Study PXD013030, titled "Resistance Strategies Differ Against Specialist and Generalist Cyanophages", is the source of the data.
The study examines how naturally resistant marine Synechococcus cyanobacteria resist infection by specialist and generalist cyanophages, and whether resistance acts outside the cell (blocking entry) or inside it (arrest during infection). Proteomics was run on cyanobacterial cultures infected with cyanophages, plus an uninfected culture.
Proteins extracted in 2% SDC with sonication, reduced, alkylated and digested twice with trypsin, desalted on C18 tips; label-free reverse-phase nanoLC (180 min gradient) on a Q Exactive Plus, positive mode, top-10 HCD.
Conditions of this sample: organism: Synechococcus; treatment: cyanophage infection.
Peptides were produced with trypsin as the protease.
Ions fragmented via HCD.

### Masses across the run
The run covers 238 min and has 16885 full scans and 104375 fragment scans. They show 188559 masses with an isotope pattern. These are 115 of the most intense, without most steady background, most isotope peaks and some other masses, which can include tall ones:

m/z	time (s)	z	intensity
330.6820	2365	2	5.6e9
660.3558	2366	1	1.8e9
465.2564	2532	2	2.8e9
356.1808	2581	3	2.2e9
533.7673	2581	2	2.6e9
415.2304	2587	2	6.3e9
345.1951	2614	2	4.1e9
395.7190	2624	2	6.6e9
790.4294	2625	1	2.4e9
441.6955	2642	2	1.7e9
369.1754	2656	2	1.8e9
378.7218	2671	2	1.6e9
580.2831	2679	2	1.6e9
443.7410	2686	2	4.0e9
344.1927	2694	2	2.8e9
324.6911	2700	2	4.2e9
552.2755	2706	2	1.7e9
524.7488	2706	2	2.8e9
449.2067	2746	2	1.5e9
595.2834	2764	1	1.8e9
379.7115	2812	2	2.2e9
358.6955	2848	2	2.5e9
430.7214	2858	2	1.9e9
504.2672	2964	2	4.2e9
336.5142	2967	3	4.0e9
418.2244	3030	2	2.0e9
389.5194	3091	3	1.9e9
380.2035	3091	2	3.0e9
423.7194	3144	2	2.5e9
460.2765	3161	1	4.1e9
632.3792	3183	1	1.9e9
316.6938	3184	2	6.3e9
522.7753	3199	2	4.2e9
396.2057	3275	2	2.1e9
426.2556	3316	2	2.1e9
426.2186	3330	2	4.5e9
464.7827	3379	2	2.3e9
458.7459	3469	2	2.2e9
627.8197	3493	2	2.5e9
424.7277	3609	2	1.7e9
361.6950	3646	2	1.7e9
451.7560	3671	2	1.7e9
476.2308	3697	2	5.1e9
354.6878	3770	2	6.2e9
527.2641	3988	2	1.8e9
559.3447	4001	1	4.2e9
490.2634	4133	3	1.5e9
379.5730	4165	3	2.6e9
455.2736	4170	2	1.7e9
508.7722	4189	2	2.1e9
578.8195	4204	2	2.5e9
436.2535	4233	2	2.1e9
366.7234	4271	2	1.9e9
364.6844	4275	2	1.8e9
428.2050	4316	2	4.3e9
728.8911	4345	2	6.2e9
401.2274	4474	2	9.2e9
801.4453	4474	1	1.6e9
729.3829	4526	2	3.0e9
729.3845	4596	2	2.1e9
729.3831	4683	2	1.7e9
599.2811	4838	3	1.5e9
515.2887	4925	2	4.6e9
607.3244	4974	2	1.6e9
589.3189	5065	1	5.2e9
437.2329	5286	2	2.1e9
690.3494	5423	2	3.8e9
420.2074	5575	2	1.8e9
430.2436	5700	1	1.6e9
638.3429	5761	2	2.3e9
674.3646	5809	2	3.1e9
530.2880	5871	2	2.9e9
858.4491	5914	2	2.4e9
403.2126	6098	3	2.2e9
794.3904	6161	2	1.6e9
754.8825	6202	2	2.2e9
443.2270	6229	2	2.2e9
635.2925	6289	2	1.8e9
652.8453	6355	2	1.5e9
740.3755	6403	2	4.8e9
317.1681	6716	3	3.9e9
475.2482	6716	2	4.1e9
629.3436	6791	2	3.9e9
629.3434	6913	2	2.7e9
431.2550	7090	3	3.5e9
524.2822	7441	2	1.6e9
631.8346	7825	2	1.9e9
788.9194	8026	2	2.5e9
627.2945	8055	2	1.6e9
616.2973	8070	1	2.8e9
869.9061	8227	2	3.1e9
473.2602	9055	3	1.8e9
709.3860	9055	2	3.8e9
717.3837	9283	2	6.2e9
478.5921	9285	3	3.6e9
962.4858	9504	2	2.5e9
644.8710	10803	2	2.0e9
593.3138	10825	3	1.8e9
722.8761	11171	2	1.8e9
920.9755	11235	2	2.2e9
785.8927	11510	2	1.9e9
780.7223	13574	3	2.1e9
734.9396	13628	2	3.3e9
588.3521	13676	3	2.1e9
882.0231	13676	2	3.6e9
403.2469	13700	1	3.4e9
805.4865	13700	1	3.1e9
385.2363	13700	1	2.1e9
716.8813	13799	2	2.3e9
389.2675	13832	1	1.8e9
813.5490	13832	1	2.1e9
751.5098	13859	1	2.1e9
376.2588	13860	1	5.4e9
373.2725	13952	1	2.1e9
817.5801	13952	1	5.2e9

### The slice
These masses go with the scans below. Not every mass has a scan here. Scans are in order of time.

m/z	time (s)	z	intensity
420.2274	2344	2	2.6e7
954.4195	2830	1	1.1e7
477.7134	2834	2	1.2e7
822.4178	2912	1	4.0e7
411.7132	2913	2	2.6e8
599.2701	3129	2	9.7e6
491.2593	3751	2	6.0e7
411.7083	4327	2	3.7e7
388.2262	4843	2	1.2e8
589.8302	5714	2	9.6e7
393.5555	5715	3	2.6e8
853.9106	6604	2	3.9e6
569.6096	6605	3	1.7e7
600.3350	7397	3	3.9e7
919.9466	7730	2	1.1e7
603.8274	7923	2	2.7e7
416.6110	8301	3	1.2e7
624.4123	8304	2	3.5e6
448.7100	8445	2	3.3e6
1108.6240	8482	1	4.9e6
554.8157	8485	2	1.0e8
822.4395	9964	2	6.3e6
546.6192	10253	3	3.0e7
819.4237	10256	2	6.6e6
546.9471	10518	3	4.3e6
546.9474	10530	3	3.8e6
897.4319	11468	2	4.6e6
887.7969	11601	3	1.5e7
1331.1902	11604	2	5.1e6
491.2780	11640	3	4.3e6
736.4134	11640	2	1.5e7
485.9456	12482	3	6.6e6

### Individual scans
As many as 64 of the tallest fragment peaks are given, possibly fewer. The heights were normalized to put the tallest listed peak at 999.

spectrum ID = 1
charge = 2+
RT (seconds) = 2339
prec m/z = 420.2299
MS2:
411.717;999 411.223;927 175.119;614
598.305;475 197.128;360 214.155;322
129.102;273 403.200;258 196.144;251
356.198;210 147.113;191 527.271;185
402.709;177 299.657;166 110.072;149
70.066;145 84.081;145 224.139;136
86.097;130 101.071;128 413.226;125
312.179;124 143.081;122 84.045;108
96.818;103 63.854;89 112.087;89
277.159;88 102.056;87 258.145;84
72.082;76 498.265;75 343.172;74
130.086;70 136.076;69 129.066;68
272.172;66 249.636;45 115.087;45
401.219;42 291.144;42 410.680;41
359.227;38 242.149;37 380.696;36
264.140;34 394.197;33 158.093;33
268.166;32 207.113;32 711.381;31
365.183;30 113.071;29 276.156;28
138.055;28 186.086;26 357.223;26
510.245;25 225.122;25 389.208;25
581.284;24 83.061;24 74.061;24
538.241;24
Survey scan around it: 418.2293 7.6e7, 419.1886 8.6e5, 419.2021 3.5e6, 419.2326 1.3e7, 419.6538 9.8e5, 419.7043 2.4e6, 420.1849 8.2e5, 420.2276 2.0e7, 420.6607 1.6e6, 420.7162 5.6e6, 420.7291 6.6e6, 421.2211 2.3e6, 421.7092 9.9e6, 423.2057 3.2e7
Fragment annotation: 74.06 T immonium, 84.05 Q-NH3 immonium, 86.10 L/I immonium, 101.07 a1+, 110.07 H immonium, 112.09 R-NH3 immonium, 158.09 y1-NH3+, 175.12 y1+, 186.09 int AN, 214.16 a2+, 224.14 b2-H2O+, 225.12 b2-NH3+, 242.15 b2+, 264.14 y4++, 291.14 y5-NH3++, 299.66 y5++, 312.18 y2+, 356.20 y6++, 411.22 p-H2O++, 411.72 p-NH3++, 413.23 y3+, 510.25 y4-NH3+, 527.27 y4+, 581.28 y5-NH3+, 598.31 y5+
Leading candidate: QLANTHR (0.90)

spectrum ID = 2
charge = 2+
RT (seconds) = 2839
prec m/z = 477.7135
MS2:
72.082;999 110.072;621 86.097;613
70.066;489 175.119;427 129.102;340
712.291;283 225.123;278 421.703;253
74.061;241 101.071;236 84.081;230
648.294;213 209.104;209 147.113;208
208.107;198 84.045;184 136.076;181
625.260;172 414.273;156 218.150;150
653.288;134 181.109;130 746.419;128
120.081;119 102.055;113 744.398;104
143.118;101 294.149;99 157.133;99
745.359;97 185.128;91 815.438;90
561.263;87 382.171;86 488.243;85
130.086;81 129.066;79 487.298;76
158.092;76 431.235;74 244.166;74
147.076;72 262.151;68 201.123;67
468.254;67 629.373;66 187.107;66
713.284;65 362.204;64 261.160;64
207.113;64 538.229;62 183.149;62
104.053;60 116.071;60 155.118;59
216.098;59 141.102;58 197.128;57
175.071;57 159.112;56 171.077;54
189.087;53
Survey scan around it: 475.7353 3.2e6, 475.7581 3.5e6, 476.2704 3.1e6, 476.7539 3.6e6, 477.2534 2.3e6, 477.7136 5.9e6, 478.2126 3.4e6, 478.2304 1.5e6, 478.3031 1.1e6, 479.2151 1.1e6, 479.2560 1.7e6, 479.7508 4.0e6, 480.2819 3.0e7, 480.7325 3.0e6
Fragment annotation: 72.08 V immonium, 74.06 T immonium, 84.05 E-H2O immonium, 102.06 E immonium, 104.05 M immonium, 116.07 a1+, 158.09 y1-NH3+, 175.12 y1+, 225.12 b2-H2O+, 262.15 y2+, 538.23 y4+, 561.26 y5-CH4SO+, 625.26 y5+, 648.29 y6-CH4SO+, 712.29 y6+
Leading candidate: [Acetyl]-TVSSM[Oxidation]ESR (0.99)

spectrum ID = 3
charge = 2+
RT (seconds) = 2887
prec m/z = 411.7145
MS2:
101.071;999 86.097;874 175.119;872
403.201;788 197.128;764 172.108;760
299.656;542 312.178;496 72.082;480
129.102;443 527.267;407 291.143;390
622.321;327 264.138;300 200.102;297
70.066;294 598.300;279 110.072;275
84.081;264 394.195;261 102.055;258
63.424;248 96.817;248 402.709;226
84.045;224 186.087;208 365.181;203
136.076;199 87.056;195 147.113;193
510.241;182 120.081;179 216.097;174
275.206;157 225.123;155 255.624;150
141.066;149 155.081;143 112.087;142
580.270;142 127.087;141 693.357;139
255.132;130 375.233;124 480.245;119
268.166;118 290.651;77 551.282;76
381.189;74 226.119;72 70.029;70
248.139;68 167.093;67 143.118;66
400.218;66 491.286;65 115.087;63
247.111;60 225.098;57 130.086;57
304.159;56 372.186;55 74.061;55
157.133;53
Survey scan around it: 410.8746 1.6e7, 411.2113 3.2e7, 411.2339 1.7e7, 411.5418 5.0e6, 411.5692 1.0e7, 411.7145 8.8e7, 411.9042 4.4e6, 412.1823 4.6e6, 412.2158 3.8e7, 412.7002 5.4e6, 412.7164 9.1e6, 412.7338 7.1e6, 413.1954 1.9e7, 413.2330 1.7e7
Compared with scan 1, this peptide measures about 17.03 Da lighter. The peaks in common include scan 1's y1+, y2+, y4+, y4++, y5+ and y5++. Moved by the same mass: scan 1's b2+ to 225.12.
Fragment annotation: 74.06 T immonium, 84.05 a1+, 86.10 L/I immonium, 87.06 N immonium, 101.07 Q immonium, 110.07 H immonium, 112.09 R-NH3 immonium, 175.12 y1+, 186.09 int AN, 197.13 a2+, 216.10 int NT, 225.12 b2+, 255.13 y4-H2O++, 255.62 y4-NH3++, 264.14 y4++, 268.17 a3+, 290.65 y5-H2O++, 291.14 y5-NH3++, 299.66 y5++, 312.18 y2+, 400.22 int LANT, 402.71 p-H2O++, 403.20 p-NH3++, 510.24 y4-NH3+, 527.27 y4+, 598.30 y5+
Leading candidate: [Gln->pyro-Glu]-QLANTHR (0.85); or something else (0.15)

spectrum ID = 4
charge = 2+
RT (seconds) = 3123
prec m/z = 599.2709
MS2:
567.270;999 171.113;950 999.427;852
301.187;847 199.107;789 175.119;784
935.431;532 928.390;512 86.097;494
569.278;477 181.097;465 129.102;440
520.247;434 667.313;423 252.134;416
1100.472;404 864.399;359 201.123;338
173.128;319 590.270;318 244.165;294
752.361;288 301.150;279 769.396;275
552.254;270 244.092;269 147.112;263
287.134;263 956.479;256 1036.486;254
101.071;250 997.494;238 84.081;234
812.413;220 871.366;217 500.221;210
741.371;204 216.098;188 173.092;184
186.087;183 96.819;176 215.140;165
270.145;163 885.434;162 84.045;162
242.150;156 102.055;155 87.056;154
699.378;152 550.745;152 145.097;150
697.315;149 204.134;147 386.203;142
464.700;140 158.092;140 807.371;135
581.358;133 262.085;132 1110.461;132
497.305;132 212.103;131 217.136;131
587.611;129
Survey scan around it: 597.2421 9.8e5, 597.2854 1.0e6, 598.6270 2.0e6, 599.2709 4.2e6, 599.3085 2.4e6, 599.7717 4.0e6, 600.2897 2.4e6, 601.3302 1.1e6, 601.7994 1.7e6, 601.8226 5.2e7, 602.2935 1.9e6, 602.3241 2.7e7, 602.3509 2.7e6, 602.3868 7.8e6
Fragment annotation: 87.06 N immonium, 158.09 y1-NH3+, 171.11 a2+, 175.12 y1+, 181.10 b2-H2O+, 186.09 int AGG, 199.11 b2+, 242.15 a3+, 252.13 b3-H2O+, 262.09 int GGM[Oxidation], 270.15 b3+, 287.13 int TAGG, 464.70 y9++, 500.22 y10++, 520.25 y5+, 550.75 y11++, 567.27 p-CH4SO++, 590.27 p-H2O++, 667.31 y6+, 807.37 y8-CH4SO+, 864.40 y9-CH4SO+, 871.37 y8+, 928.39 y9+, 935.43 y10-CH4SO+, 999.43 y10+, 1100.47 y11+
Leading candidate: PTAGGM[Oxidation]FGSNSR (0.99)

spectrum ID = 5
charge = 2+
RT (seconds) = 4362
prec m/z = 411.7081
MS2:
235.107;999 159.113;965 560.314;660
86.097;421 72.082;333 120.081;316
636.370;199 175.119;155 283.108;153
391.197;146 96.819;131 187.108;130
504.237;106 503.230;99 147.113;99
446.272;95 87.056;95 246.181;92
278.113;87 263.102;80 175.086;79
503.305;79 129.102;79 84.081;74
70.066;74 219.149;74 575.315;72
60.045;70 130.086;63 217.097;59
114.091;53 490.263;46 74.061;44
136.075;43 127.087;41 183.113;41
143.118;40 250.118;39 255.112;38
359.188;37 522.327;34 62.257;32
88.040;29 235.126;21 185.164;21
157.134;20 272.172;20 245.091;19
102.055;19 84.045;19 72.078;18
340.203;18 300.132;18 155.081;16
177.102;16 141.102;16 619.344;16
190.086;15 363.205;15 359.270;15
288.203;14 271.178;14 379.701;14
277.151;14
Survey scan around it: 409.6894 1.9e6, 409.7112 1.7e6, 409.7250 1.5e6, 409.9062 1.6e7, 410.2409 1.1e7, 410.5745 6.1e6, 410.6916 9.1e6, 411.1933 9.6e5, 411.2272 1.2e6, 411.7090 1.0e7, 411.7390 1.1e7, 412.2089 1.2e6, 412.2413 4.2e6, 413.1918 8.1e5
Fragment annotation: 60.05 S immonium, 86.10 L/I immonium, 88.04 a1+, 120.08 F immonium, 175.12 y1+, 235.11 a2+, 245.09 b2-H2O+, 263.10 b2+, 271.18 y2-NH3+, 288.20 y2+, 446.27 y4+, 560.31 y6+
Leading candidate: DFGGSALR (0.90)

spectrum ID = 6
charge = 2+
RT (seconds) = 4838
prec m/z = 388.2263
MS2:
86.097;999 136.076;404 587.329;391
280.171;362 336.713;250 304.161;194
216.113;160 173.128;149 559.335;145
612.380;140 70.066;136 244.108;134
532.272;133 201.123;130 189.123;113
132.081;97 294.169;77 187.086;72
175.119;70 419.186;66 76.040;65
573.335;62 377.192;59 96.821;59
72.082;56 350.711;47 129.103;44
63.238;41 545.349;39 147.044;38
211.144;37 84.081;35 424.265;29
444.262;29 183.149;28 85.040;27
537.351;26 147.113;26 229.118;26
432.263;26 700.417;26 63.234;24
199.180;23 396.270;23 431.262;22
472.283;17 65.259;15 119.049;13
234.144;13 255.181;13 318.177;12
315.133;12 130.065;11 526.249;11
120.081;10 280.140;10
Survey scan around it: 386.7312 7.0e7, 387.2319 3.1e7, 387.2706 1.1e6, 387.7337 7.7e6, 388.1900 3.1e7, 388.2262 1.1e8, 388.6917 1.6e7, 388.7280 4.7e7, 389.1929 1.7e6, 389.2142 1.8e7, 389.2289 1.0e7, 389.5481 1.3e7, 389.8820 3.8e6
Fragment annotation: none
Leading candidate: none found

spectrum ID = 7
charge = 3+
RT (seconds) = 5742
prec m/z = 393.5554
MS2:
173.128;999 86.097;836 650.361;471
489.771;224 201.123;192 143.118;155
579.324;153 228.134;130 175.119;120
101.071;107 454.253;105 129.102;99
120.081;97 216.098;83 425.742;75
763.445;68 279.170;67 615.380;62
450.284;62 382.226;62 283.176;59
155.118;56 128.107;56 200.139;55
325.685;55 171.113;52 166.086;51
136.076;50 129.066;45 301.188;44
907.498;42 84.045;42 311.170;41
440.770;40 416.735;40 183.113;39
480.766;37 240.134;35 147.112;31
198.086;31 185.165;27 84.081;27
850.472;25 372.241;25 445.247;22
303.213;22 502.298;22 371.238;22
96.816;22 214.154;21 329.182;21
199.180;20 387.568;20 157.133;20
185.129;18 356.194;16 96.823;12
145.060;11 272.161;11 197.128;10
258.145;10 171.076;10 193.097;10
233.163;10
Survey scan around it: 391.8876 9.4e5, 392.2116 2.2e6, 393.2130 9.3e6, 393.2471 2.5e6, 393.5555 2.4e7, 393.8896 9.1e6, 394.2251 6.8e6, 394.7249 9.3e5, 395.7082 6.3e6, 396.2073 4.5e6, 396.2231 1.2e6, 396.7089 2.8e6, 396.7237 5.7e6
Fragment annotation: 84.05 E-H2O immonium, 84.08 K-NH3 immonium, 86.10 L/I immonium, 101.07 int AG-CO, 120.08 F immonium, 129.07 int AG, 143.12 int VA-CO, 145.06 int GS, 157.13 int IA-CO, 171.11 int VA, 173.13 a2+, 175.12 y1+, 183.11 b2-H2O+, 185.13 int IA, 198.09 int AGS-H2O, 201.12 b2+, 216.10 int AGS, 228.13 int VAG, 240.13 int GSI-H2O, 258.15 int GSI, 272.16 b3+, 301.19 a4+, 303.21 y2+, 311.17 b4-H2O+, 325.69 y5++, 329.18 b4+, 382.23 y6++, 416.74 y7-H2O++, 425.74 y7++, 445.25 y8-H2O++, 450.28 y3+, 454.25 y8++, 480.77 y9-H2O++, 489.77 y9++, 579.32 y4+, 650.36 y5+, 763.45 y6+, 850.47 y7+, 907.50 y8+
Leading candidate: TVAGSIAEFKR (0.99)

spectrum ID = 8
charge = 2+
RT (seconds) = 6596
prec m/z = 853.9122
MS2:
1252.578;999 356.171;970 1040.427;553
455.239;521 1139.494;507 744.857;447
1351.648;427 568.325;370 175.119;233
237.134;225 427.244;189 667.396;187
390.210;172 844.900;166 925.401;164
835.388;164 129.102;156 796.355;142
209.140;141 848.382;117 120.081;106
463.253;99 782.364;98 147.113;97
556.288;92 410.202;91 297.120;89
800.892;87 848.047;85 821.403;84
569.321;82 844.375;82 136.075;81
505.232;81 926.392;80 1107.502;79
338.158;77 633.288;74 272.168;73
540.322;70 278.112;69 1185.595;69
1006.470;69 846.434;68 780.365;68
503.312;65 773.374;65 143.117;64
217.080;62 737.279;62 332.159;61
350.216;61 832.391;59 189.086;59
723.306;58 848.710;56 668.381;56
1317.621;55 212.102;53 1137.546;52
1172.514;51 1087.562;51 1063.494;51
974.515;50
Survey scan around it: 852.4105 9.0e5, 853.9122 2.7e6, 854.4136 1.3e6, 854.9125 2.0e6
Fragment annotation: 120.08 F immonium, 136.08 Y immonium, 175.12 y1+, 189.09 int DT-CO, 209.14 int HV-CO, 217.08 int DT, 237.13 int HV, 338.16 b3-H2O+, 350.22 int HVL, 356.17 b3+, 390.21 y3+, 427.24 a4+, 455.24 b4+, 505.23 y4+, 568.33 b5+, 633.29 y5+, 667.40 b6+, 744.86 y12++, 796.36 y6+, 844.90 p-H2O++, 925.40 y7+, 1040.43 y8+, 1139.49 y9+, 1252.58 y10+, 1317.62 b11+, 1351.65 y11+
Leading candidate: FAHVLVDEYQDTNR (0.99)

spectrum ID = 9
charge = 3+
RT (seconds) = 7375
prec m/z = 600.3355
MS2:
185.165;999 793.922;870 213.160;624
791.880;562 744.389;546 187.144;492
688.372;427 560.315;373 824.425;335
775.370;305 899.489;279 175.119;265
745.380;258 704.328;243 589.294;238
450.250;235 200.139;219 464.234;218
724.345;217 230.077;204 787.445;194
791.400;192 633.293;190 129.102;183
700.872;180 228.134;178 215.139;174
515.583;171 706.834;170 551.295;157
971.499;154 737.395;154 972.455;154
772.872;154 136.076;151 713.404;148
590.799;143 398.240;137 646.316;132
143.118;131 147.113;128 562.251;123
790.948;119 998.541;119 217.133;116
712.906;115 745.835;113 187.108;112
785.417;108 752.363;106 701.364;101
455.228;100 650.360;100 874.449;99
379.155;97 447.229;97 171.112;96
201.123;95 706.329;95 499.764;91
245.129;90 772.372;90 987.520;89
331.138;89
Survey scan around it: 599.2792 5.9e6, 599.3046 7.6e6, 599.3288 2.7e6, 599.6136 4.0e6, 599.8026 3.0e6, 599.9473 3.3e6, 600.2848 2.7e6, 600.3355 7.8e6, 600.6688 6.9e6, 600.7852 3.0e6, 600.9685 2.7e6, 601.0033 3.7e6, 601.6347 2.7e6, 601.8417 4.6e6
Fragment annotation: 129.10 y1-H2O+, 147.11 y1+, 185.17 a2+, 200.14 y2-H2O+, 201.12 y2-NH3+, 213.16 b2+, 589.29 y5+, 646.32 y6+, 700.87 y13++, 744.39 y14++, 745.38 y7+, 793.92 y15++
Leading candidate: VIVSGIDKELVGNE[Carbamidomethyl]AAK (0.45); or VIVSGIDKE[Carbamidomethyl]LVGNEAAK (0.20); or VIVSGIDK[Carbamidomethyl]ELVGNEAAK (0.05); or something else (0.30)
Positional isomers that this scan does not fully resolve.

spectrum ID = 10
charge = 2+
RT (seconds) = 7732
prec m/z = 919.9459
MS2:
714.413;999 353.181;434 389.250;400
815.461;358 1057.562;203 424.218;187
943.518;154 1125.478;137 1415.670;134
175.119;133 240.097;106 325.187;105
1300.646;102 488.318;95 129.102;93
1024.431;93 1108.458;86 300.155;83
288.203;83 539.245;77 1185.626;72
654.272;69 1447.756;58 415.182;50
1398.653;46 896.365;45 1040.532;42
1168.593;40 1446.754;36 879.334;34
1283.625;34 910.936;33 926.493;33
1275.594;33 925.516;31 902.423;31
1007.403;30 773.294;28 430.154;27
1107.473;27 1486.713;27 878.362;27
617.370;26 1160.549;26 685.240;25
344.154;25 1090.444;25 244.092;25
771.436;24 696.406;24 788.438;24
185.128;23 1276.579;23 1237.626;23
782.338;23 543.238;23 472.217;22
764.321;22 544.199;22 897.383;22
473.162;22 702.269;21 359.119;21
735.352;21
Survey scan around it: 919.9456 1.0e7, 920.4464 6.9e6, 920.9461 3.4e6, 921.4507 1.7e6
Fragment annotation: 175.12 y1+, 185.13 int LA, 240.10 b2+, 244.09 int DQ, 288.20 y2+, 300.16 int LAD, 325.19 a3+, 344.15 int NQT, 353.18 b3+, 359.12 int DDQ, 389.25 y3+, 415.18 int LADD, 424.22 b4+, 430.15 int ADDQ, 472.22 int QNQT, 473.16 int DDQN, 488.32 y4+, 539.25 b5+, 654.27 b6+, 696.41 y6-H2O+, 714.41 y6+, 735.35 y13-NH3++, 764.32 b7-H2O+, 782.34 b7+, 815.46 y7+, 878.36 b8-H2O+, 896.37 b8+, 910.94 p-H2O++, 925.52 y8-H2O+, 926.49 y8-NH3+, 943.52 y8+, 1007.40 b9-NH3+, 1024.43 b9+, 1040.53 y9-NH3+, 1057.56 y9+, 1107.47 b10-H2O+, 1108.46 b10-NH3+, 1125.48 b10+, 1168.59 y10-NH3+, 1185.63 y10+, 1283.63 y11-NH3+, 1300.65 y11+, 1398.65 y12-NH3+, 1415.67 y12+, 1486.71 y13+
Leading candidate: [Gln->pyro-Glu]-QQLADDQNQTPEVTLR (0.99)

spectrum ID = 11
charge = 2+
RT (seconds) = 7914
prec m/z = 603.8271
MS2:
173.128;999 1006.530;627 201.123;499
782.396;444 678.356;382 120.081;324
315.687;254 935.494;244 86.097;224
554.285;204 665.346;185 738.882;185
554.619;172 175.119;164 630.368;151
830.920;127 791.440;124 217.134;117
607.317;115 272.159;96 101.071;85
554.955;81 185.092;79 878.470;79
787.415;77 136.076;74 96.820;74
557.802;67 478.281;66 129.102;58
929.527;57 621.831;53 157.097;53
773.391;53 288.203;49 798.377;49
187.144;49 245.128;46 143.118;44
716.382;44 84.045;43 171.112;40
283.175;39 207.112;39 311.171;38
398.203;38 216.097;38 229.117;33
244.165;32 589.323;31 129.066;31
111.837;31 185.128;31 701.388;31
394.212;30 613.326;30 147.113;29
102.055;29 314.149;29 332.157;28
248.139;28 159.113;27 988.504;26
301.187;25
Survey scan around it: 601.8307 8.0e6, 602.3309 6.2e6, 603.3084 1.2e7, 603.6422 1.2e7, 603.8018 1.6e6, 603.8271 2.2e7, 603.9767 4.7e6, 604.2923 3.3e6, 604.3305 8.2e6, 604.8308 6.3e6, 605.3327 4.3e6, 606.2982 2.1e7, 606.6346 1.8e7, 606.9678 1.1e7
Against scan 7, the neutral mass is about 28.00 Da heavier. The peaks in common include that scan's b2+, b3+ and y1+. Shifted by that mass: scan 7's y3+ to 478.28, y4+ to 607.32, y5+ to 678.36, y6+ to 791.44, y7+ to 878.47.
Fragment annotation: 84.05 E-H2O immonium, 86.10 L/I immonium, 101.07 int AG-CO, 102.06 E immonium, 120.08 F immonium, 129.07 int AG, 143.12 int VA-CO, 171.11 int VA, 173.13 a2+, 175.12 y1+, 185.13 int IA, 201.12 b2+, 216.10 int AGS, 244.17 a3+, 272.16 b3+, 311.17 b4-H2O+, 398.20 b5-H2O+, 478.28 y3+, 607.32 y4+, 678.36 y5+, 791.44 y6+, 878.47 y7+, 935.49 y8+, 1006.53 y9+
Leading candidate: TVAGSIAEFK[Formyl]R (0.90)

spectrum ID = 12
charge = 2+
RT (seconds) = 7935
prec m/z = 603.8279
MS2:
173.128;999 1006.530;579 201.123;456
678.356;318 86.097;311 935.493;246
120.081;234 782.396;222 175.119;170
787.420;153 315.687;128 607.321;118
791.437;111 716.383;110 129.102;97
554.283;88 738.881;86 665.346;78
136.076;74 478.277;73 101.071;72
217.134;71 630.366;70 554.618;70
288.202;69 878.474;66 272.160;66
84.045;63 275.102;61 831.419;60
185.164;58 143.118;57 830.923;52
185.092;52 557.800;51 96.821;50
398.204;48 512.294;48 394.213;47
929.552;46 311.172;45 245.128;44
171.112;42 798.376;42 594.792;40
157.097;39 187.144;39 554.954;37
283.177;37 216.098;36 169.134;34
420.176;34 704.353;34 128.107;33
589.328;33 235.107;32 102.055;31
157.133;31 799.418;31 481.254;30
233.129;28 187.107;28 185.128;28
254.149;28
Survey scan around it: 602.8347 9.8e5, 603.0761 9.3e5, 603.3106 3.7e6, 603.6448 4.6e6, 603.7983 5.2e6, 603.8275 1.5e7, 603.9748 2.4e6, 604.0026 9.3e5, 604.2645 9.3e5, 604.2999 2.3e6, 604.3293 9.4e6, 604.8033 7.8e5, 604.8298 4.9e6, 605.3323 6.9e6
Same precursor as scan 11 and at about the same time. The peaks in common include scan 11's y1+, y3+, y4+, y5+, y6+, y7+, y8+ and y9+.
Fragment annotation: 84.05 E-H2O immonium, 86.10 L/I immonium, 102.06 E immonium, 120.08 F immonium, 143.12 int VA-CO, 157.13 int IA-CO, 171.11 int VA, 173.13 a2+, 175.12 y1+, 185.13 int IA, 201.12 b2+, 216.10 int AGS, 254.15 b3-H2O+, 272.16 b3+, 311.17 b4-H2O+, 398.20 b5-H2O+, 478.28 y3+, 607.32 y4+, 678.36 y5+, 791.44 y6+, 878.47 y7+, 935.49 y8+, 1006.53 y9+
Leading candidate: TVAGSIAEFK[Formyl]R (0.90)

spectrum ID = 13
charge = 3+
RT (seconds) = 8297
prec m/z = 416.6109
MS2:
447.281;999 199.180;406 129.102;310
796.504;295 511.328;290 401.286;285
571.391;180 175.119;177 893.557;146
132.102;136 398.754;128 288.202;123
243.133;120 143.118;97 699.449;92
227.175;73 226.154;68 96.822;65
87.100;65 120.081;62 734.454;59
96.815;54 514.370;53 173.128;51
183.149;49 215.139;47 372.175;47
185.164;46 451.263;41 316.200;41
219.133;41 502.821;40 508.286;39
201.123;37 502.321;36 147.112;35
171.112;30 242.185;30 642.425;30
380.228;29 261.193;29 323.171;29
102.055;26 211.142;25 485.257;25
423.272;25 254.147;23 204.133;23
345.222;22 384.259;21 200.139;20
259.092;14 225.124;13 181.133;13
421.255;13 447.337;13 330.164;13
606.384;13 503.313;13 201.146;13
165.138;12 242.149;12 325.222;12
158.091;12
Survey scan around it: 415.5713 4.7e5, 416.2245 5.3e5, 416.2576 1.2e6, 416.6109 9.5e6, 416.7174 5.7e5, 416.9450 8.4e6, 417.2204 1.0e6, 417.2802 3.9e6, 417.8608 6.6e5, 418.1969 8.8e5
Fragment annotation: 143.12 int GL-CO, 158.09 y1-NH3+, 171.11 int GL, 175.12 y1+, 199.18 a2+, 201.15 y3++, 226.15 int KP, 227.18 b2+, 242.15 int AGL, 242.19 int IK, 288.20 y2+, 323.17 int PPGA, 380.23 int KPPG, 384.26 y3-NH3+, 398.75 y8++, 401.29 y3+, 447.28 y9++, 502.82 y10-NH3++, 511.33 y10++, 514.37 y4+, 571.39 y5+, 642.43 y6+, 699.45 y7+, 734.45 b8+, 796.50 y8+, 893.56 y9+
Leading candidate: LIKPPGAGLLIR (0.99)

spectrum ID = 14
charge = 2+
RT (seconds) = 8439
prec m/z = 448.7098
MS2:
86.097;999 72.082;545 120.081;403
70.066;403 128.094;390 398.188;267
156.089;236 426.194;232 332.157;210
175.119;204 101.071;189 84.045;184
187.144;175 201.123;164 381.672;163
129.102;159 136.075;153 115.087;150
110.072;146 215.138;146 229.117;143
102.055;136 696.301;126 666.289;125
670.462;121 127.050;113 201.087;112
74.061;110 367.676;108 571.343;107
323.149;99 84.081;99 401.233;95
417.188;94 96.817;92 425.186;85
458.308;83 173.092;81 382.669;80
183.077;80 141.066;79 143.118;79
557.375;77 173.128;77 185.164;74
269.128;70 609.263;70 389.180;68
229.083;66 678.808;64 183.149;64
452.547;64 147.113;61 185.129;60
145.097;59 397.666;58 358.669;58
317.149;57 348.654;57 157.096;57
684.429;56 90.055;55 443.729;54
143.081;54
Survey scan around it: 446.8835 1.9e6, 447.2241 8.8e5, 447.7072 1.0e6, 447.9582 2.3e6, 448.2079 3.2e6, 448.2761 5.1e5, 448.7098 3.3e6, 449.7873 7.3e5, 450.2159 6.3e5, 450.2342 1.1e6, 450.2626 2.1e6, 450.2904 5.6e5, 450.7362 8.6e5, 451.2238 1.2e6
Fragment annotation: 72.08 V immonium, 74.06 a1+, 84.05 E-H2O immonium, 102.06 E immonium, 173.13 a2+, 175.12 y1+, 201.12 b2+, 348.65 y6++, 389.18 y7-H2O++, 398.19 y7++, 609.26 y5+, 696.30 y6+
Leading candidate: TVSSMESR (0.95)

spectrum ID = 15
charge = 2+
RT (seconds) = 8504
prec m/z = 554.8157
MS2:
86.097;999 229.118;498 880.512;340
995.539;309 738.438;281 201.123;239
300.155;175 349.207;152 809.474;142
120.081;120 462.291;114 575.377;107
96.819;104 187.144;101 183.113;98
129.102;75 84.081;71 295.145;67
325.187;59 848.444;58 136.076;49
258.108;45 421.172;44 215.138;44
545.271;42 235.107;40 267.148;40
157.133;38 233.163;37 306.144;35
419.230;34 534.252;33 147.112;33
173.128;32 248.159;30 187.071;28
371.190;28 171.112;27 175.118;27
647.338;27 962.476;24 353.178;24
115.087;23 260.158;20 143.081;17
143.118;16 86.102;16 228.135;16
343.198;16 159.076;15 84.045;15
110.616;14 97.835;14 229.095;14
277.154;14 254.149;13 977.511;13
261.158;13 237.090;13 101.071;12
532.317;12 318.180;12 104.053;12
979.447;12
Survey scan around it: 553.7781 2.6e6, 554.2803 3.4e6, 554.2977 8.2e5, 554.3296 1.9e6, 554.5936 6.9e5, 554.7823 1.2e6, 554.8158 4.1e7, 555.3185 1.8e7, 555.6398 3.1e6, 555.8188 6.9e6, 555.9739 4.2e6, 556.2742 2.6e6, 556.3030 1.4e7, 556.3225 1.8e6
Fragment annotation: 84.08 K-NH3 immonium, 86.10 L/I immonium, 115.09 int AA-CO, 129.10 y1-H2O+, 136.08 Y immonium, 143.08 int AA, 147.11 y1+, 159.08 int DA-CO, 187.07 int DA, 187.14 int LT-CO, 201.12 a2+, 215.14 int LT, 229.12 b2+, 235.11 int AY, 248.16 y2+, 258.11 int DAA, 277.15 int YL, 300.16 b3+, 306.14 int AAY, 343.20 a4+, 349.21 y3+, 353.18 b4-H2O+, 371.19 b4+, 419.23 int AAYL, 421.17 int DAAY, 462.29 y4+, 534.25 b5+, 575.38 y5+, 647.34 b6+, 738.44 y6+, 809.47 y7+, 880.51 y8+, 995.54 y9+
Leading candidate: IDAAYLLTTK (0.99)

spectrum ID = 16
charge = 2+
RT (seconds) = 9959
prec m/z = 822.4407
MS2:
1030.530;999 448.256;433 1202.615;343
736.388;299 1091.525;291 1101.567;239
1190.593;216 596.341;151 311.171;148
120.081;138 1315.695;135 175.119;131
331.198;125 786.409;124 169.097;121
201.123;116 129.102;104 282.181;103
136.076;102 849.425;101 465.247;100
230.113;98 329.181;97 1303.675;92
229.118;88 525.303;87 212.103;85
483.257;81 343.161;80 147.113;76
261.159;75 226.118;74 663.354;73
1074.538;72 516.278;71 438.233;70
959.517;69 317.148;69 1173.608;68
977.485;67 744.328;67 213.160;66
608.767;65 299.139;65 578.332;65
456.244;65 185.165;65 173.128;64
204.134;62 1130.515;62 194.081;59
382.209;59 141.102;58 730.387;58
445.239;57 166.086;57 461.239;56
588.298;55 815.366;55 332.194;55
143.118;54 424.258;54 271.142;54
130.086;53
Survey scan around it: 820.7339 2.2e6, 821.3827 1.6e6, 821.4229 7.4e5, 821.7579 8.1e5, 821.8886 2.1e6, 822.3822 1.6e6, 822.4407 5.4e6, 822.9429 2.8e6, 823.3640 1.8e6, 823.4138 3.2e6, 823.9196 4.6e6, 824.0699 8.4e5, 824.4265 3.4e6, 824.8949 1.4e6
Fragment annotation: 120.08 F immonium, 175.12 y1+, 212.10 b3-H2O+, 230.11 b3+, 311.17 b4-H2O+, 329.18 b4+, 424.26 b5-H2O+, 525.30 b6-H2O+, 596.34 b7-H2O+, 786.41 y8+, 1030.53 y10+, 1101.57 y11+, 1202.62 y12+, 1315.70 y13+
Leading candidate: GATVLTAPFPLGAEGSR (0.90)
Probably co-isolated: SSPALVNQWFANPSK (2+), giving 147.11 y1+, 331.20 y3+, 343.16 b4+, 445.24 y4+, 456.24 b5+, 516.28 y5+, 849.43 y7+, 977.49 y8+, 1091.53 y9+, 1190.59 y10+, 1303.68 y11+

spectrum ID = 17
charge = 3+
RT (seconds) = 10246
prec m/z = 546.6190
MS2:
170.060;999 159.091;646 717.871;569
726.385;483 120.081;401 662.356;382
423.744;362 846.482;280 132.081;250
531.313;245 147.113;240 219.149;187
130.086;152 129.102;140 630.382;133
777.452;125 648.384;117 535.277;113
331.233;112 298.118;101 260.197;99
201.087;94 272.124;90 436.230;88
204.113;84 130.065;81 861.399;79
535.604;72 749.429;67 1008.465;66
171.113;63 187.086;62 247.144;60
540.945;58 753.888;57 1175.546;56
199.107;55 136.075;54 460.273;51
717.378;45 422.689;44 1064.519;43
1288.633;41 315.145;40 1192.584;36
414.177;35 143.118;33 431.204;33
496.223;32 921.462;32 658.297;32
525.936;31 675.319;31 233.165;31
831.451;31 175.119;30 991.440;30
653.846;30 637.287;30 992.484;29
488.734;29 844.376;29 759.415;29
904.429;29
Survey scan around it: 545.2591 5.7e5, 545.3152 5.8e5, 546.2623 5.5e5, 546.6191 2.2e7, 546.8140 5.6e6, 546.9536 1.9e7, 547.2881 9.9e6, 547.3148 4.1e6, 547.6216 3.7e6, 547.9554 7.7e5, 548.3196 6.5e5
Fragment annotation: 120.08 F immonium, 129.10 y1-H2O+, 130.09 y1-NH3+, 143.12 int VA-CO, 147.11 y1+, 159.09 W immonium, 171.11 int VA, 201.09 int AE, 219.15 int FV-CO, 247.14 int FV, 260.20 y2+, 272.12 int AEA, 298.12 b2-NH3+, 315.15 b2+, 331.23 y3+, 422.69 b6-NH3++, 431.20 b6++, 460.27 y4+, 496.22 b7-NH3++, 531.31 y5+, 540.95 p-NH3+++, 630.38 y6+, 653.85 y11-NH3++, 662.36 y11++, 717.38 y12-H2O++, 717.87 y12-NH3++, 726.39 y12++, 777.45 y7+, 844.38 b6-NH3+, 861.40 b6+, 991.44 b7-NH3+, 1008.47 b7+
Leading candidate: WQNRFEFVAEAIK (0.99)

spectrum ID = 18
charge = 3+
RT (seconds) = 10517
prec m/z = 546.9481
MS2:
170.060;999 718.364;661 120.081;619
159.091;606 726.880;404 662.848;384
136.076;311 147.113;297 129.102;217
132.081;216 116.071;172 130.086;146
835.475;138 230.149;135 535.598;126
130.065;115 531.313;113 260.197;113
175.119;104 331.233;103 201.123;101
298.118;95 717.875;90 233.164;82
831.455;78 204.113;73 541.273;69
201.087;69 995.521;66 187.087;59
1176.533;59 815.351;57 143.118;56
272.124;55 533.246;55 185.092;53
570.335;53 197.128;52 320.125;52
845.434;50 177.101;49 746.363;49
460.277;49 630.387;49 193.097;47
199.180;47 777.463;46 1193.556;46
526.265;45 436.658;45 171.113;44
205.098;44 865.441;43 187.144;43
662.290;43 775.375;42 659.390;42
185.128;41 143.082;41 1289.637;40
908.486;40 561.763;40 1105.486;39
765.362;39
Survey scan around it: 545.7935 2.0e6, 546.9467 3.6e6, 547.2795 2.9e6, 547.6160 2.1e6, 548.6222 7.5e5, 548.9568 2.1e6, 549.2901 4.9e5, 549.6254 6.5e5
Against scan 17, this peptide measures about 0.99 Da heavier. Recurring here: that scan's y1+, y2+, y3+, y4+, y5+ and y6+. Moved by the same mass, divided by the ion's charge: that scan's y11++ to 662.85, y12++ to 726.88.
Fragment annotation: 120.08 F immonium, 129.10 y1-H2O+, 130.09 y1-NH3+, 143.12 int VA-CO, 147.11 y1+, 159.09 W immonium, 171.11 int VA, 185.13 int AI, 201.09 int AE, 260.20 y2+, 272.12 int AEA, 298.12 b2-NH3+, 331.23 y3+, 460.28 y4+, 531.31 y5+, 541.27 p-NH3+++, 630.39 y6+, 662.85 y11++, 717.88 y12-H2O++, 718.36 y12-NH3++, 726.88 y12++
Leading candidate: WQN[Deamidated]RFEFVAEAIK (0.90)

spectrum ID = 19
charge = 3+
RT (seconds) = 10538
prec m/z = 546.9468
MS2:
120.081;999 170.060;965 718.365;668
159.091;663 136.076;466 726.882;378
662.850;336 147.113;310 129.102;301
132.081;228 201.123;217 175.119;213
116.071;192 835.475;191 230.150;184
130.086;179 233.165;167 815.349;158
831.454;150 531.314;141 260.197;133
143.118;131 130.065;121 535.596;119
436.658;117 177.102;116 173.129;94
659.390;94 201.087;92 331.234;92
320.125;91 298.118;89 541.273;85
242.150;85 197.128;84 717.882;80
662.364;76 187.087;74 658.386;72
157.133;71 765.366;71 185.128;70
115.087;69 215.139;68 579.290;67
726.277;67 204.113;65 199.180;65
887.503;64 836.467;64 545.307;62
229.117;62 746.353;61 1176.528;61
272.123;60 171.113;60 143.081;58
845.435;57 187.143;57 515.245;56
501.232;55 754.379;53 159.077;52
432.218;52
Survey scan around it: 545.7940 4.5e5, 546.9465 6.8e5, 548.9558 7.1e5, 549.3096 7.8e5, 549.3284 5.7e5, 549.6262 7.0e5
The same precursor as scan 18 and at about the same time. The peaks in common include scan 18's y1+, y2+, y3+, y5+, y11++ and y12++.
Fragment annotation: 120.08 F immonium, 129.10 y1-H2O+, 130.09 y1-NH3+, 147.11 y1+, 159.09 W immonium, 260.20 y2+, 272.12 int AEA, 298.12 b2-NH3+, 331.23 y3+, 531.31 y5+, 541.27 p-NH3+++, 662.85 y11++, 718.37 y12-NH3++, 726.88 y12++
Leading candidate: WQN[Deamidated]RFEFVAEAIK (0.90)

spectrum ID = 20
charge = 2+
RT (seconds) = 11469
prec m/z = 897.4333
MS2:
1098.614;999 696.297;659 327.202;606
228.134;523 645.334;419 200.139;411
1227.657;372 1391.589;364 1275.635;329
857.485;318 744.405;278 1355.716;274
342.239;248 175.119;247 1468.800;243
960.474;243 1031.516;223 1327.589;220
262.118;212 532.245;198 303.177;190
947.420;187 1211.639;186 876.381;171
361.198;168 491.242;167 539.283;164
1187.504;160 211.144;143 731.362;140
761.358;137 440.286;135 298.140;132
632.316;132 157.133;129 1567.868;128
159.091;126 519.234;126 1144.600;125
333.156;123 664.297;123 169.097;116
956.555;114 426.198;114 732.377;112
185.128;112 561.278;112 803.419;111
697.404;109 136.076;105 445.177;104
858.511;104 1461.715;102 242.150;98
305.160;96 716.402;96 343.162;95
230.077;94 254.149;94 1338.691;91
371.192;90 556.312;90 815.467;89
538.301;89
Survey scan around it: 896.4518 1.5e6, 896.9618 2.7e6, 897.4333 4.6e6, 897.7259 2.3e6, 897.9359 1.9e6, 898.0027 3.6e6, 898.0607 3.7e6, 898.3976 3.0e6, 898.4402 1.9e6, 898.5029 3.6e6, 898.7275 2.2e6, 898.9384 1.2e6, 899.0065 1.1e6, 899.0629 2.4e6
Fragment annotation: 159.09 W immonium, 175.12 y1+, 262.12 b3+, 303.18 y3+, 305.16 a4+, 327.20 int VLN, 333.16 b4+, 343.16 int LND, 440.29 int LVLN, 491.24 a5+, 519.23 b5+, 532.25 y5+, 645.33 y6+, 731.36 y13++, 744.41 y7+, 857.49 y8+, 956.56 y9+, 1211.64 y12-CH4SO+, 1275.64 y12+, 1461.72 y13+
Leading candidate: GFGAWGDM[Oxidation]VLVLNDGAR (0.99)

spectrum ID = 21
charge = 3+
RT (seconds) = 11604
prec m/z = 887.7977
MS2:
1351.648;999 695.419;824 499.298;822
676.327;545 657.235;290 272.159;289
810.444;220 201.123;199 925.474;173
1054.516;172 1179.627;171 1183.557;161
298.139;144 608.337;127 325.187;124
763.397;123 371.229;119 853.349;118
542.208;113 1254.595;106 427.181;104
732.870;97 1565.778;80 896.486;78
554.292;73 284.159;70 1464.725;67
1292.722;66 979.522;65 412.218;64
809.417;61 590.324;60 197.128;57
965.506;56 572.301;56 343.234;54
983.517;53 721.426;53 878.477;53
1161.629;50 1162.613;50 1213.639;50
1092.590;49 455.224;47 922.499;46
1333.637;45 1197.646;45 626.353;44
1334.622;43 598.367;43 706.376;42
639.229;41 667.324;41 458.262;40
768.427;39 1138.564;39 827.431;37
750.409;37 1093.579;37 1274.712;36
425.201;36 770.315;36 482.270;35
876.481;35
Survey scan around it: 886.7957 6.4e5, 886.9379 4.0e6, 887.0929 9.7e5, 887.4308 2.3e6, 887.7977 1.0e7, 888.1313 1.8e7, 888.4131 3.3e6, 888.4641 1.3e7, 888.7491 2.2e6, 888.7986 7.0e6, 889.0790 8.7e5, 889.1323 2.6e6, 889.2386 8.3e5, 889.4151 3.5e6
Fragment annotation: 197.13 int PV, 201.12 b2+, 272.16 b3+, 298.14 int PAE, 325.19 int PVQ, 343.23 a4+, 371.23 b4+, 412.22 int PVQS, 427.18 int PAEE, 458.26 b5+, 482.27 y4-NH3+, 499.30 y4+, 542.21 int PAEED, 554.29 b6-H2O+, 572.30 b6+, 598.37 y5+, 626.35 int PVQSLT, 657.24 int PAEEDD, 667.32 y12-H2O++, 676.33 y12++, 695.42 y6+, 732.87 y13++, 750.41 b8-H2O+, 768.43 b8+, 810.44 y7+, 878.48 b9-H2O+, 896.49 b9+, 925.47 y8+, 965.51 b10-H2O+, 983.52 b10+, 1054.52 y9+, 1179.63 b12-H2O+, 1183.56 y10+, 1197.65 b12+, 1254.60 y11+, 1292.72 b13-H2O+, 1333.64 y12-H2O+, 1334.62 y12-NH3+, 1351.65 y12+, 1464.73 y13+, 1565.78 y14+
Leading candidate: SIAVSNPVQSLTLPAEEDDPVPNLR (0.99)

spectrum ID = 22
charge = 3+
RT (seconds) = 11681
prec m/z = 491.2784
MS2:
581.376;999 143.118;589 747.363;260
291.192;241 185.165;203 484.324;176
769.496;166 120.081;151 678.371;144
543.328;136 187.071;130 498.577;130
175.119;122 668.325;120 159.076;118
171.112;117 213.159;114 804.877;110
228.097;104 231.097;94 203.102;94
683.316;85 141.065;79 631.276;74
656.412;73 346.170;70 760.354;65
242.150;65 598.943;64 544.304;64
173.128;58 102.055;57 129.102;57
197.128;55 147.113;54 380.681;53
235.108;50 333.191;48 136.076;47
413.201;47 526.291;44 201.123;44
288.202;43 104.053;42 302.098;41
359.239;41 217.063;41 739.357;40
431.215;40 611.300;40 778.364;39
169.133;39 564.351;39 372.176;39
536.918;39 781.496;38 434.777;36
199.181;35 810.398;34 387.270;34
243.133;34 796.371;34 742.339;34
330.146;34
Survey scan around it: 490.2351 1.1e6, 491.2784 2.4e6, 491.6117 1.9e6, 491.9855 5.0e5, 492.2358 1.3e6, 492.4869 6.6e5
Fragment annotation: 102.06 E immonium, 104.05 M immonium, 175.12 y1+, 203.10 a2+, 231.10 b2+, 291.19 y5++, 387.27 y3+, 413.20 b4-H2O+, 431.22 b4+, 484.32 y4+, 526.29 b5-H2O+, 564.35 y5-NH3+, 581.38 y5+, 760.35 b7-H2O+, 778.36 b7+, 781.50 y7+
Leading candidate: TESILM[Oxidation]SLPPLVR (0.99)

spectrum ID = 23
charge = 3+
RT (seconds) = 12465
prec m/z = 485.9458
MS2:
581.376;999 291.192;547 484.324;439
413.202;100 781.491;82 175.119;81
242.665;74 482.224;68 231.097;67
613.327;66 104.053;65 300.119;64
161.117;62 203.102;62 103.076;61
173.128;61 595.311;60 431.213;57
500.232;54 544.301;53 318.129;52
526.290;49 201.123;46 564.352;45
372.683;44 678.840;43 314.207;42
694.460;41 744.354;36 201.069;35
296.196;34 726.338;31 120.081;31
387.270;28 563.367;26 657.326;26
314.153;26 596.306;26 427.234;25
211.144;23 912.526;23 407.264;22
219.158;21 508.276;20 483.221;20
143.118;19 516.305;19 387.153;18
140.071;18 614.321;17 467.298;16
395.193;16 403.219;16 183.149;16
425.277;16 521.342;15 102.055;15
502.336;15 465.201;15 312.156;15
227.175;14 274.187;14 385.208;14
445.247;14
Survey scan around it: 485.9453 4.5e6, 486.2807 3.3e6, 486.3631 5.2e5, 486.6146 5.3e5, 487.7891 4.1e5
Compared with scan 22, the neutral mass is about 16.00 Da lighter. Shared peaks include that scan's b2+, b4+, y1+, y3+, y4+, y5+, y5++ and y7+.
Fragment annotation: 102.06 E immonium, 104.05 M immonium, 173.13 int SI-CO, 175.12 y1+, 183.15 int LP-CO, 201.12 int SI, 203.10 a2+, 211.14 int LP, 227.18 int IL, 231.10 b2+, 242.67 y4++, 274.19 y2+, 291.19 y5++, 296.20 int SIL-H2O, 300.12 b3-H2O+, 314.21 int SIL, 318.13 b3+, 387.27 y3+, 403.22 a4+, 407.26 int PPLV, 413.20 b4-H2O+, 431.21 b4+, 445.25 int SILM, 467.30 y4-NH3+, 484.32 y4+, 516.31 a5+, 526.29 b5-H2O+, 544.30 b5+, 564.35 y5-NH3+, 581.38 y5+, 657.33 b6-H2O+, 694.46 y6+, 744.35 b7-H2O+, 781.49 y7+, 912.53 y8+
Leading candidate: TESILMSLPPLVR (0.99)

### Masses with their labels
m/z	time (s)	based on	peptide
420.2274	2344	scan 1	QLANTHR
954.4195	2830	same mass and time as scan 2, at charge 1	[Acetyl]-TVSSM[Oxidation]ESR
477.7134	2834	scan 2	[Acetyl]-TVSSM[Oxidation]ESR
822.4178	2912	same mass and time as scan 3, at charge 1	[Gln->pyro-Glu]-QLANTHR
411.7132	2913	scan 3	[Gln->pyro-Glu]-QLANTHR
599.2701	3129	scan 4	PTAGGM[Oxidation]FGSNSR
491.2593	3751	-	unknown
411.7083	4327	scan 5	DFGGSALR
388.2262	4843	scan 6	unknown
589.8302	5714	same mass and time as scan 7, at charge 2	TVAGSIAEFKR
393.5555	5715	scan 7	TVAGSIAEFKR
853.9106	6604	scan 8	FAHVLVDEYQDTNR
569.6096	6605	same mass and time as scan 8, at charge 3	FAHVLVDEYQDTNR
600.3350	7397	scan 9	VIVSGIDKELVGNE[Carbamidomethyl]AAK (only a guess)
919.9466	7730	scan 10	[Gln->pyro-Glu]-QQLADDQNQTPEVTLR
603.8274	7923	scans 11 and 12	TVAGSIAEFK[Formyl]R
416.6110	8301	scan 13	LIKPPGAGLLIR
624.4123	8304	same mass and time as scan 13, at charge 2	LIKPPGAGLLIR
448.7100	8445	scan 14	TVSSMESR
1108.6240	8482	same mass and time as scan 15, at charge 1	IDAAYLLTTK
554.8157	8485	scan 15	IDAAYLLTTK
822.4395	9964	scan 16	GATVLTAPFPLGAEGSR
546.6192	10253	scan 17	WQNRFEFVAEAIK
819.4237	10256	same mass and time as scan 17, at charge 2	WQNRFEFVAEAIK
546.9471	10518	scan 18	WQN[Deamidated]RFEFVAEAIK
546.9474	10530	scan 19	WQN[Deamidated]RFEFVAEAIK
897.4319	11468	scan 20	GFGAWGDM[Oxidation]VLVLNDGAR
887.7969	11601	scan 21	SIAVSNPVQSLTLPAEEDDPVPNLR
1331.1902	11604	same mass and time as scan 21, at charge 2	SIAVSNPVQSLTLPAEEDDPVPNLR
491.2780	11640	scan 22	TESILM[Oxidation]SLPPLVR
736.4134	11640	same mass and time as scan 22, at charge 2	TESILM[Oxidation]SLPPLVR
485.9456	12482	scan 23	TESILMSLPPLVR